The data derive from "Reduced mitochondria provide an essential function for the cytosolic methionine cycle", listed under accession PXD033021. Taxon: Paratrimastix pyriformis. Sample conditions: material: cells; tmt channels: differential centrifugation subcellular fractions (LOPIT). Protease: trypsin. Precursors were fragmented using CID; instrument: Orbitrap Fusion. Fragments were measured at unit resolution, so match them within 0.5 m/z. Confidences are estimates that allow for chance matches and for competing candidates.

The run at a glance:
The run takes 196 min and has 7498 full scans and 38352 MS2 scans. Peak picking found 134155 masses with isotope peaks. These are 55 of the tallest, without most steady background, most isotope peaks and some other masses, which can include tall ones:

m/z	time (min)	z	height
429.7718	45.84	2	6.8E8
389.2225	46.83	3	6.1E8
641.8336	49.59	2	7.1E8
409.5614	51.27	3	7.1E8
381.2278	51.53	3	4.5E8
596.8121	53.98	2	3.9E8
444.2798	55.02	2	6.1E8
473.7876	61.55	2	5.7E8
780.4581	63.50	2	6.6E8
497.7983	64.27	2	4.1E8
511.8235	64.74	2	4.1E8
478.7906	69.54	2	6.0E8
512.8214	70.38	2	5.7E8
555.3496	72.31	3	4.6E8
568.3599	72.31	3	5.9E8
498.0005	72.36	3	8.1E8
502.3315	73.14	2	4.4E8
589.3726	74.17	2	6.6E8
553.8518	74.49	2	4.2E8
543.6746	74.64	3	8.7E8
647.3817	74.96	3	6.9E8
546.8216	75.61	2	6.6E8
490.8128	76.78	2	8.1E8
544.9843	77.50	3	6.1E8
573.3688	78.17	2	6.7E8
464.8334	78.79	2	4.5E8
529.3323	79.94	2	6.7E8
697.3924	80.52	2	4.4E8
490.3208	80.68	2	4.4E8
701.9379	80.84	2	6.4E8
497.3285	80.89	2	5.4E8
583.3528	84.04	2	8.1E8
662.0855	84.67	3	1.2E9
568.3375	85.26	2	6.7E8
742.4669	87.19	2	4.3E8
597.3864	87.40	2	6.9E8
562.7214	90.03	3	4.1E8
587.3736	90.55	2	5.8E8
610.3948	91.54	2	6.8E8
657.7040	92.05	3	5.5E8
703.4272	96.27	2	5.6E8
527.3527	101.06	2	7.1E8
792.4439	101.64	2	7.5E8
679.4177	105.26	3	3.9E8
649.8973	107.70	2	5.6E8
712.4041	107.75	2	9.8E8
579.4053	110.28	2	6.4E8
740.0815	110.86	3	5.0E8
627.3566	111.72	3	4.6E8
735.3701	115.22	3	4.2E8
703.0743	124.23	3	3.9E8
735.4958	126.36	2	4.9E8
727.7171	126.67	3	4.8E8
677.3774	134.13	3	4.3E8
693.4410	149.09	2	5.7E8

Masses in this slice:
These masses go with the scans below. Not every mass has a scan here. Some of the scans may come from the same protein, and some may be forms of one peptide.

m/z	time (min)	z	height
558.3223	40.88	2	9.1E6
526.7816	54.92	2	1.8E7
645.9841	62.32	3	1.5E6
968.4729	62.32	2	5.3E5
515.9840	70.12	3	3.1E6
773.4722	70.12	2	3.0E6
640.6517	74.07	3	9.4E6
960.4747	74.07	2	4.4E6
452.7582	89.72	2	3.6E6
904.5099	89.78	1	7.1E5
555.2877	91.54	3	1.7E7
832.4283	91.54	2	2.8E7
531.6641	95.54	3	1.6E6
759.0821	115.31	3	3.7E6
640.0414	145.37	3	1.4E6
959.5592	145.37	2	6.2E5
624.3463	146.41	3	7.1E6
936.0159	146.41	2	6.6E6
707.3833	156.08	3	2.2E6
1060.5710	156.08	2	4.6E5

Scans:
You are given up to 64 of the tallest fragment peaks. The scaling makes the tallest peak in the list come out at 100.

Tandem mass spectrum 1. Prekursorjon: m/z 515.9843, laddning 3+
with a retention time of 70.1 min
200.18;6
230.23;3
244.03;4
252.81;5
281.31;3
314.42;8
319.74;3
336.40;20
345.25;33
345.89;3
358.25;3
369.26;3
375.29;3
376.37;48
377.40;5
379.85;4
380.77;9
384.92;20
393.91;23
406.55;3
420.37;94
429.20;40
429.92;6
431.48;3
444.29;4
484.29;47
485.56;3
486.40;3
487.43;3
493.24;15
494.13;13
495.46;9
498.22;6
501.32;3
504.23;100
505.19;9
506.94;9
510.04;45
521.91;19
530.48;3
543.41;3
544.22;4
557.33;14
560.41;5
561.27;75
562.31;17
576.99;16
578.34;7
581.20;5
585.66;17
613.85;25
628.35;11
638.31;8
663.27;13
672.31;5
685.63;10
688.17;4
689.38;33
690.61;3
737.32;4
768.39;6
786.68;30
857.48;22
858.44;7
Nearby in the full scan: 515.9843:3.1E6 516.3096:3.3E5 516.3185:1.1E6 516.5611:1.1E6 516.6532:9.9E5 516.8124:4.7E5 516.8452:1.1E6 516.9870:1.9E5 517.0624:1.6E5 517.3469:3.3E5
Ion assignments: y(1) (376.37); y(2) (504.23); y(3) (561.27); y(4) (689.38); y(4)^2 (345.25); y(5)^2 (380.77); y(8)^2 (495.46); b(2) (444.29); b(3) (557.33); b(4) (628.35); b(6)^2 (393.91); b(7) (857.48); b(7)^2 (429.20); b(8)^2 (493.24); b(9)^2 (521.91); b(10)^2 (585.66); y(1)-18 (358.25); y(4)-17 (672.31); b(6)-18 (768.39); b(6)-18^2 (384.92); b(7)-18^2 (420.37); b(8)-18^2 (484.29); b(10)-18^2 (576.99); precursor-18^3 (510.04); y(1) 13C (377.40); y(2) 13C (505.19); y(3) 13C (562.31); b(7) 13C (858.44)
Sequences that fit:
1. (tmt)-TIIAGTAQGQK(tmt) | 99%
Source protein: protein disulfide-isomerase (PAPYR_2003, A0ABQ8UVN5)

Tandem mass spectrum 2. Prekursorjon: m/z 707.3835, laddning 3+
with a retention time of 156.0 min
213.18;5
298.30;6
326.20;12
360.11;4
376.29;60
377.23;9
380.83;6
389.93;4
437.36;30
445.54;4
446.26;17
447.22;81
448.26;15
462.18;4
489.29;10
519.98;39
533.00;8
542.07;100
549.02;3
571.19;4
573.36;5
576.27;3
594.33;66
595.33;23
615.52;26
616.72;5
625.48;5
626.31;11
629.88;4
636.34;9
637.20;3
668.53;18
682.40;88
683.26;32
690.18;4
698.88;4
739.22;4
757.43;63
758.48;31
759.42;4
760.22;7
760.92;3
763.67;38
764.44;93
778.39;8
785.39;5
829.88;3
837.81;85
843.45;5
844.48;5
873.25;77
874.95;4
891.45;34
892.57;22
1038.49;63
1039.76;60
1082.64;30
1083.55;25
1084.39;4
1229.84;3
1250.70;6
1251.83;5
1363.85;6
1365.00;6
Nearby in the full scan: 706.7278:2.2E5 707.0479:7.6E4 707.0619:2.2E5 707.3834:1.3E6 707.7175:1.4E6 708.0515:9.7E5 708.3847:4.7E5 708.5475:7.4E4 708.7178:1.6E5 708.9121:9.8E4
Ion assignments: y(1) (376.29); y(2) (447.22); y(3) (594.33); y(4) (757.43); y(7) (1082.64); y(7)^2 (542.07); y(8)^2 (615.52); b(6) (778.39); b(7) (891.45); b(7)^2 (446.26); b(8) (1038.49); b(8)^2 (519.98); b(10) (1250.70); b(10)^2 (626.31); b(11)^2 (682.40); b(12)^2 (763.67); b(13)^2 (837.81); b(14)^2 (873.25); y(3)-18 (576.27); b(7)-18^2 (437.36); y(1) 13C (377.23); y(2) 13C (448.26); y(3) 13C (595.33); y(4) 13C (758.48); b(7) 13C (892.57); y(7) 13C (1083.55); b(10) 13C (1251.83)
Sequences that fit:
1. (tmt)-GMMAGTLFPDIYFAK(tmt) | 99%
Source protein: protein disulfide-isomerase (PAPYR_2003, A0ABQ8UVN5)

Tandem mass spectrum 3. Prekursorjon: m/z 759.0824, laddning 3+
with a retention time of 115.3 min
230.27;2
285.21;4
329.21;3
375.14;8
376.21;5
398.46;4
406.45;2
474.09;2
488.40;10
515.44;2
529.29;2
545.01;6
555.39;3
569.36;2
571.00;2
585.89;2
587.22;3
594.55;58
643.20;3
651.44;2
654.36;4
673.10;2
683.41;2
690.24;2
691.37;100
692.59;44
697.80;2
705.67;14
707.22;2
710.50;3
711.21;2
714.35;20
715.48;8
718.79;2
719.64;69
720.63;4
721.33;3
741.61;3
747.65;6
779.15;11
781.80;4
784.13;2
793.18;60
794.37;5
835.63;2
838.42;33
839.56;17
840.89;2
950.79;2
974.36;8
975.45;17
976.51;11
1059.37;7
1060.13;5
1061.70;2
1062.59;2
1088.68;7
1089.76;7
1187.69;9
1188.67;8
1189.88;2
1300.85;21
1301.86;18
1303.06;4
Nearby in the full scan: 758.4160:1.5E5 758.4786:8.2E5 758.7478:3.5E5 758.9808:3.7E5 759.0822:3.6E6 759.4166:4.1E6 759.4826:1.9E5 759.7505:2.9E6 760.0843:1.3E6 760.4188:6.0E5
Ion assignments: y(4) (691.37); y(5) (838.42); y(6) (975.45); y(6)^2 (488.40); y(11)^2 (781.80); b(1) (329.21); b(3) (529.29); b(5) (714.35); b(10) (1300.85); b(11)^2 (719.64); b(12)^2 (793.18); b(11)-18^2 (710.50); y(15)^2 or b(7) (974.36); y(8) or b(9) (1187.69); b(5) 13C (715.48); y(5) 13C (839.56); y(6) 13C (976.51)
Sequences that fit:
1. (tmt)-VAENAPYNVLHFPSMK(tmt) | 99%
Source protein: protein disulfide-isomerase (PAPYR_2003, A0ABQ8UVN5)

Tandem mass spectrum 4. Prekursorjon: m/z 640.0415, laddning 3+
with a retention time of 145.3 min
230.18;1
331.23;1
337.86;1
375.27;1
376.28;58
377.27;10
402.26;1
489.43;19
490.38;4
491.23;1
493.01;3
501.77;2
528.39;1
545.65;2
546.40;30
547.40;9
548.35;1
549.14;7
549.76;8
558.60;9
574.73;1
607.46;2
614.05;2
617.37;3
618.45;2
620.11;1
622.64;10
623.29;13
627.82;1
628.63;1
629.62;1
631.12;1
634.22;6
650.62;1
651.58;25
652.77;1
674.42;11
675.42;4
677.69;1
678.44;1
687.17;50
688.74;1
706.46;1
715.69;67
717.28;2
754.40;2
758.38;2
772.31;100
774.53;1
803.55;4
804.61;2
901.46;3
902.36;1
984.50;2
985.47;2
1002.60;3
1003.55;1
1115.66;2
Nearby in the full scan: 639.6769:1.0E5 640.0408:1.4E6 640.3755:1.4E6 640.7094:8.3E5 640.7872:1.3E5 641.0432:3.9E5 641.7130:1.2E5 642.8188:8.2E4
Ion assignments: y(1) (376.28); y(2) (489.43); y(3) (546.40); y(4) (617.37); y(5) (674.42); y(6) (803.55); b(4) (754.40); b(5) (901.46); b(6) (1002.60); b(7) (1115.66); b(7)^2 (558.60); b(8)^2 (623.29); b(9)^2 (651.58); b(10)^2 (687.17); b(11)^2 (715.69); b(12)^2 (772.31); b(6)-18^2 (493.01); b(7)-18^2 or b(7)-17^2 (549.76); precursor-18^3 (634.22); y(1) 13C (377.27); y(2) 13C (490.38); y(3) 13C (547.40); y(5) 13C (675.42); y(6) 13C (804.61); b(5) 13C (902.36); b(6) 13C (1003.55)
Sequences that fit:
1. (tmt)-TIYFFTIEGAGIK(tmt) | 99%
Source protein: 77 kDa echinoderm microtubule-associated protein (PAPYR_3191, A0ABQ8UN01)

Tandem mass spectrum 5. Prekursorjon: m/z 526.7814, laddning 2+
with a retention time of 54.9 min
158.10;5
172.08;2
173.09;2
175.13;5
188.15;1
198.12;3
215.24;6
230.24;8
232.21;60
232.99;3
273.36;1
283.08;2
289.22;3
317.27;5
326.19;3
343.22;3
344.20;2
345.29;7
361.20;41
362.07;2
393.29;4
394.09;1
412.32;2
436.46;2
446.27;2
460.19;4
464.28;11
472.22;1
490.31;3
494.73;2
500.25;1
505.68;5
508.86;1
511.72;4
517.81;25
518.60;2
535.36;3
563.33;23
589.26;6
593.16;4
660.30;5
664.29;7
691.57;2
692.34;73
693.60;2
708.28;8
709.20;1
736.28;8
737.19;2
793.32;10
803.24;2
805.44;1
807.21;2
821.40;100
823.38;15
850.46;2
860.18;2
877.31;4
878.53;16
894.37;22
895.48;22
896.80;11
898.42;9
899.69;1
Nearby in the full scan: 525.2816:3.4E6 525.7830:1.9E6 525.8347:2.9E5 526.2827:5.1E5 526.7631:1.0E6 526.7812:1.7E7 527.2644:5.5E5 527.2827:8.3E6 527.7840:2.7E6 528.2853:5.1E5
Ion assignments: y(1) (175.13); y(2) (232.21); y(3) (361.20); y(4) (490.31); y(5) (589.26); y(6) (736.28); b(1) (317.27); b(2) (464.28); b(3) (563.33); b(4) (692.34); b(5) (821.40); b(6) (878.53); y(1)-17 (158.10); y(3)-18 (343.22); a(1) (289.22); a(3) (535.36); precursor-18^2 (517.81); y(3) 13C (362.07); y(6) 13C (737.19)
Sequences that fit:
1. (tmt)-SFVEEGR | 99%
Source protein: protein disulfide-isomerase (PAPYR_2003, A0ABQ8UVN5)

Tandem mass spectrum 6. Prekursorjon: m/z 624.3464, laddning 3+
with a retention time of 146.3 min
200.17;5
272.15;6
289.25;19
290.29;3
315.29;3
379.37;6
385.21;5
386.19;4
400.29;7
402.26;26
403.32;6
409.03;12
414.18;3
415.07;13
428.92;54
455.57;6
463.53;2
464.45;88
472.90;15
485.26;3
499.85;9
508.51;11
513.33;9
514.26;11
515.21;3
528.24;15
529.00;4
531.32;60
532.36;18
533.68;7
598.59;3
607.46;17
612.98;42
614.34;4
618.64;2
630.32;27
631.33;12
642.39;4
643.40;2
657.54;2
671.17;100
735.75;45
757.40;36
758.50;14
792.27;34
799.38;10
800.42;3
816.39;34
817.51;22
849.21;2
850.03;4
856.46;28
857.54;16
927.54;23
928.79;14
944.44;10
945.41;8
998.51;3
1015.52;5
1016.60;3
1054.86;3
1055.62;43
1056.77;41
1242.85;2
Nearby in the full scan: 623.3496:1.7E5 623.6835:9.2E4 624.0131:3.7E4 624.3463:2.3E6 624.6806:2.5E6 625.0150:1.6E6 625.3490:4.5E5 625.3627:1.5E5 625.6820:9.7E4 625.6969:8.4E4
Ion assignments: y(2) (289.25); y(3) (402.26); y(4) (531.32); y(5) (630.32); y(6) (816.39); y(6)^2 (409.03); y(7) (944.44); y(7)^2 (472.90); y(8) (1015.52); y(8)^2 (508.51); b(2) (414.18); b(3) (513.33); b(4) (642.39); b(5) (757.40); b(6) (856.46); b(6)^2 (428.92); b(7) (927.54); b(7)^2 (464.45); b(8) (1055.62); b(8)^2 (528.24); b(10)^2 (671.17); b(11)^2 (735.75); b(12)^2 (792.27); b(13)^2 (849.21); y(2)-17 (272.15); y(3)-17 (385.21); y(4)-17 (514.26); y(6)-17 (799.38); y(8)-17 (998.51); a(1) (315.29); y(3) 13C (403.32); y(4)-17 13C (515.21); y(4) 13C (532.36); y(5) 13C (631.33); b(5) 13C (758.50); y(6)-17 13C (800.42); y(6) 13C (817.51); b(6) 13C (857.54); y(7) 13C (945.41); y(8) 13C (1016.60)
Sequences that fit:
1. (tmt)-LAVEDVAQWVELNR | 99%
Source protein: protein disulfide-isomerase (PAPYR_2003, A0ABQ8UVN5)

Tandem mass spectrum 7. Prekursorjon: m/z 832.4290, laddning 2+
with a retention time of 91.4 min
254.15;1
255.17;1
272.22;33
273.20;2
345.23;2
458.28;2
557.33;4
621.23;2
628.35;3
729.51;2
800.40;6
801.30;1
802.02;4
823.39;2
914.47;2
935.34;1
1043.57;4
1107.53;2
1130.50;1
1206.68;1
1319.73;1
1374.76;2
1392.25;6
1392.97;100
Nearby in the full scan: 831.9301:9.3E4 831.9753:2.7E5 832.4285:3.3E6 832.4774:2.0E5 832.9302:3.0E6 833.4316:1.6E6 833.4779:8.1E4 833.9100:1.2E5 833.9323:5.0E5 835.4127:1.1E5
Ion assignments: y(2) (272.22); y(5) (621.23); y(10) (1107.53); b(1) (345.23); b(2) (458.28); b(3) (557.33); b(4) (628.35); b(5) (729.51); b(7) (914.47); b(8) (1043.57); b(9) (1130.50); b(11) (1392.97); y(2)-18 (254.15); b(11)-18 (1374.76); precursor-18^2 (823.39)
Sequences that fit:
1. (tmt)-DLVATGQESFDPR | 99%
Source protein: 77 kDa echinoderm microtubule-associated protein (PAPYR_3191, A0ABQ8UN01)

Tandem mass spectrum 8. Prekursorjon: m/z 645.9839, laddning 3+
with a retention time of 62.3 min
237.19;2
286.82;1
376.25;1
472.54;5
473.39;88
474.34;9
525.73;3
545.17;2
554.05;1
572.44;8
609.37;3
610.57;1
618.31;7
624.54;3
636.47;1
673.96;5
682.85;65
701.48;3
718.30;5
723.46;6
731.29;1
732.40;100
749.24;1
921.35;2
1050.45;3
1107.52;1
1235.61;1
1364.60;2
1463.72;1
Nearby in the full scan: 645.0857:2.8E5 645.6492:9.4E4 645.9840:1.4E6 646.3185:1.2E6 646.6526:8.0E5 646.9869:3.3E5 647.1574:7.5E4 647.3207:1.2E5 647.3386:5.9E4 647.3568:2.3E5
Ion assignments: y(2) (473.39); y(2)^2 (237.19); y(3) (572.44); y(4) (701.48); b(7) (921.35); b(8) (1050.45); b(8)^2 (525.73); b(9) (1107.52); b(10) (1235.61); b(10)^2 (618.31); b(11) (1364.60); b(11)^2 (682.85); b(12) (1463.72); b(12)^2 (732.40); b(10)-18^2 (609.37); b(11)-18^2 (673.96); b(12)-18^2 (723.46); y(2) 13C (474.34)
Sequences that fit:
1. (tmt)-ADEGM(ox)GDEGQEVPK(tmt) | 99%
Source protein: protein disulfide-isomerase (PAPYR_2003, A0ABQ8UVN5)

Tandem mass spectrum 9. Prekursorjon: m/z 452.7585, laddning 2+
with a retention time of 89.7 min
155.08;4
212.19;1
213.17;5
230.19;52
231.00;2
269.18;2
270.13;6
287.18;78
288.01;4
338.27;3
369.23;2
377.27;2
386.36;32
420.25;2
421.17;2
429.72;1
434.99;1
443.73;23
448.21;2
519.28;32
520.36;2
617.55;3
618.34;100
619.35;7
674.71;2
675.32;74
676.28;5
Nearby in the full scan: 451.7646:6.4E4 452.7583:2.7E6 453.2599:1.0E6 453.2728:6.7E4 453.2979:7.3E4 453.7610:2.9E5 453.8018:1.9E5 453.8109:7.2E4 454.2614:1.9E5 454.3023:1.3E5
Ion assignments: y(2) (230.19); y(3) (287.18); y(4) (386.36); b(3) (519.28); b(4) (618.34); b(5) (675.32); y(2)-17 (213.17); y(3)-18 (269.18); y(3)-17 (270.13); precursor-18^2 (443.73); b(3) 13C (520.36); b(4) 13C (619.35); b(5) 13C (676.28)
Sequences that fit:
1. (tmt)-FAAVGPN | 99%
Source protein: 77 kDa echinoderm microtubule-associated protein (PAPYR_3191, A0ABQ8UN01)

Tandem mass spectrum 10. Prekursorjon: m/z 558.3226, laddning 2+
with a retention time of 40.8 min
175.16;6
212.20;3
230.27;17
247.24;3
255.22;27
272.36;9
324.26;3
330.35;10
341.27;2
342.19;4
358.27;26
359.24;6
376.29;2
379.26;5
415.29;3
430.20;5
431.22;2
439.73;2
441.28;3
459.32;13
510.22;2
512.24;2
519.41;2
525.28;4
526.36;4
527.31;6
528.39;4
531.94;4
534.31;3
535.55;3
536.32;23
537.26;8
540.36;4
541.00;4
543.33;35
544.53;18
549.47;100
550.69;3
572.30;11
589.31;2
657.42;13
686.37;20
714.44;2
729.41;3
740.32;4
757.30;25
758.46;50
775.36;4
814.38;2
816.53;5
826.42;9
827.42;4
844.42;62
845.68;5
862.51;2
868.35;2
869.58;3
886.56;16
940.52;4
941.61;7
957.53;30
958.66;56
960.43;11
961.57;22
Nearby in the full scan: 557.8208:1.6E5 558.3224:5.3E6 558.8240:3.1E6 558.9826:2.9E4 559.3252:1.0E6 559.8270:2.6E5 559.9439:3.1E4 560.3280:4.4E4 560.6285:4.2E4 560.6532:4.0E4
Ion assignments: y(1) (175.16); y(2) (272.36); y(4) (430.20); y(6) (657.42); y(7) (758.46); b(1) (358.27); b(2) (459.32); b(3) (572.30); b(4) (686.37); b(5) (757.30); b(6) (844.42); b(7) (941.61); y(2)-17 (255.22); y(3)-18 (341.27); y(3)-17 (342.19); y(5)-18 (526.36); y(5)-17 (527.31); b(2)-18 (441.28); b(6)-18 (826.42); a(1) (330.35); a(6) (816.53); precursor-18^2 (549.47)
Sequences that fit:
1. (tmt)-QTINASPR | 99%
Source protein: 77 kDa echinoderm microtubule-associated protein (PAPYR_3191, A0ABQ8UN01)

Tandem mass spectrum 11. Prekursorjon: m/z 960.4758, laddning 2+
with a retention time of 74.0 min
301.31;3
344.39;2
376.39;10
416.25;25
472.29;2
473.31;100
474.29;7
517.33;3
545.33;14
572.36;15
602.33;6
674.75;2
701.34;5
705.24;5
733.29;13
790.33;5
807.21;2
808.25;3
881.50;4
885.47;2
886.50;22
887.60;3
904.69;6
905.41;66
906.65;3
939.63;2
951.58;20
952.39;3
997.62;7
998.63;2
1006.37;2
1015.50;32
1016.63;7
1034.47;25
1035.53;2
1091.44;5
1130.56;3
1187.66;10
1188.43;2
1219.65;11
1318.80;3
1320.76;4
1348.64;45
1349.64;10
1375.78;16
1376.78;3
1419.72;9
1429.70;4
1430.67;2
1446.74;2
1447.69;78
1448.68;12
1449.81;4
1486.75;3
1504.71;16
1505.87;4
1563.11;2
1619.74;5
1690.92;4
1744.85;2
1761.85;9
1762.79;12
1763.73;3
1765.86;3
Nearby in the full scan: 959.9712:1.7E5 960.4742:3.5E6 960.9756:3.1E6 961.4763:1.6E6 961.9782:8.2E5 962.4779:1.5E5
Relative to scan 8, this peptide measures about 15.99 Da lighter. Shared peaks include scan 8's y(2), y(3) and y(4). Moved by the same mass: that scan's b(7) to 905.41, b(8) to 1034.47, b(9) to 1091.44, b(10) to 1219.65, b(11) to 1348.64.
Ion assignments: y(1) (376.39); y(2) (473.31); y(3) (572.36); y(4) (701.34); y(6) (886.50); y(7) (1015.50); y(8) (1130.56); y(9) (1187.66); y(10) (1318.80); y(11) (1375.78); y(12) (1504.71); y(13) (1619.74); b(1) (301.31); b(2) (416.25); b(3) (545.33); b(4) (602.33); b(5) (733.29); b(6) (790.33); b(7) (905.41); b(8) (1034.47); b(9) (1091.44); b(10) (1219.65); b(11) (1348.64); b(12) (1447.69); y(7)-18 (997.62); y(12)-18 (1486.75); b(12)-18 (1429.70); a(3) (517.33); a(8) (1006.37); a(12) (1419.72); precursor-18^2 (951.58); y(2) 13C (474.29); y(6) 13C (887.60); y(7) 13C (1016.63); b(8) 13C (1035.53); b(11) 13C (1349.64); y(11) 13C (1376.78); b(12) 13C (1448.68); y(12) 13C (1505.87)
Sequences that fit:
1. (tmt)-ADEGMGDEGQEVPK(tmt) | 99%
Source protein: protein disulfide-isomerase (PAPYR_2003, A0ABQ8UVN5)

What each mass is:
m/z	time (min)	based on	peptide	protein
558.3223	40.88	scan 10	(tmt)-QTINASPR	77 kDa echinoderm microtubule-associated protein (A0ABQ8UN01)
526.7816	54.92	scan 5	(tmt)-SFVEEGR	protein disulfide-isomerase (A0ABQ8UVN5)
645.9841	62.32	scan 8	(tmt)-ADEGM(ox)GDEGQEVPK(tmt)	protein disulfide-isomerase (A0ABQ8UVN5)
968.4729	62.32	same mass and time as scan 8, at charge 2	(tmt)-ADEGM(ox)GDEGQEVPK(tmt)	protein disulfide-isomerase (A0ABQ8UVN5)
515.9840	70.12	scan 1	(tmt)-TIIAGTAQGQK(tmt)	protein disulfide-isomerase (A0ABQ8UVN5)
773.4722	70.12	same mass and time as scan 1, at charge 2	(tmt)-TIIAGTAQGQK(tmt)	protein disulfide-isomerase (A0ABQ8UVN5)
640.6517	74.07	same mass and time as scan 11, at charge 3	(tmt)-ADEGMGDEGQEVPK(tmt)	protein disulfide-isomerase (A0ABQ8UVN5)
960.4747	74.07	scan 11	(tmt)-ADEGMGDEGQEVPK(tmt)	protein disulfide-isomerase (A0ABQ8UVN5)
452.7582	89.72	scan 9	(tmt)-FAAVGPN	77 kDa echinoderm microtubule-associated protein (A0ABQ8UN01)
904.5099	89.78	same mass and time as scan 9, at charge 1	(tmt)-FAAVGPN	77 kDa echinoderm microtubule-associated protein (A0ABQ8UN01)
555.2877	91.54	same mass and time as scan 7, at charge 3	(tmt)-DLVATGQESFDPR	77 kDa echinoderm microtubule-associated protein (A0ABQ8UN01)
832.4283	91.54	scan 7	(tmt)-DLVATGQESFDPR	77 kDa echinoderm microtubule-associated protein (A0ABQ8UN01)
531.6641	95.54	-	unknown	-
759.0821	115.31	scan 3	(tmt)-VAENAPYNVLHFPSMK(tmt)	protein disulfide-isomerase (A0ABQ8UVN5)
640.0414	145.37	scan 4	(tmt)-TIYFFTIEGAGIK(tmt)	77 kDa echinoderm microtubule-associated protein (A0ABQ8UN01)
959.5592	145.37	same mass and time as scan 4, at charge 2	(tmt)-TIYFFTIEGAGIK(tmt)	77 kDa echinoderm microtubule-associated protein (A0ABQ8UN01)
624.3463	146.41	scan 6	(tmt)-LAVEDVAQWVELNR	protein disulfide-isomerase (A0ABQ8UVN5)
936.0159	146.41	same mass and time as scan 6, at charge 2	(tmt)-LAVEDVAQWVELNR	protein disulfide-isomerase (A0ABQ8UVN5)
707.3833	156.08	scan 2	(tmt)-GMMAGTLFPDIYFAK(tmt)	protein disulfide-isomerase (A0ABQ8UVN5)
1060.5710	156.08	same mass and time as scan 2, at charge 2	(tmt)-GMMAGTLFPDIYFAK(tmt)	protein disulfide-isomerase (A0ABQ8UVN5)

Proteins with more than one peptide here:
- Scans 1, 2, 3, 5, 6, 8 and 11: 6 peptides of protein disulfide-isomerase (PAPYR_2003, A0ABQ8UVN5). These scans cover residues 21-34, 83-97, 107-122, 214-227, 351-361 and 492-498 of its 505 residues.
- Scans 4, 7, 9 and 10: 4 peptides of 77 kDa echinoderm microtubule-associated protein (PAPYR_3191, A0ABQ8UN01). These scans cover residues 135-147, 237-256 and 474-481 of its 665 residues.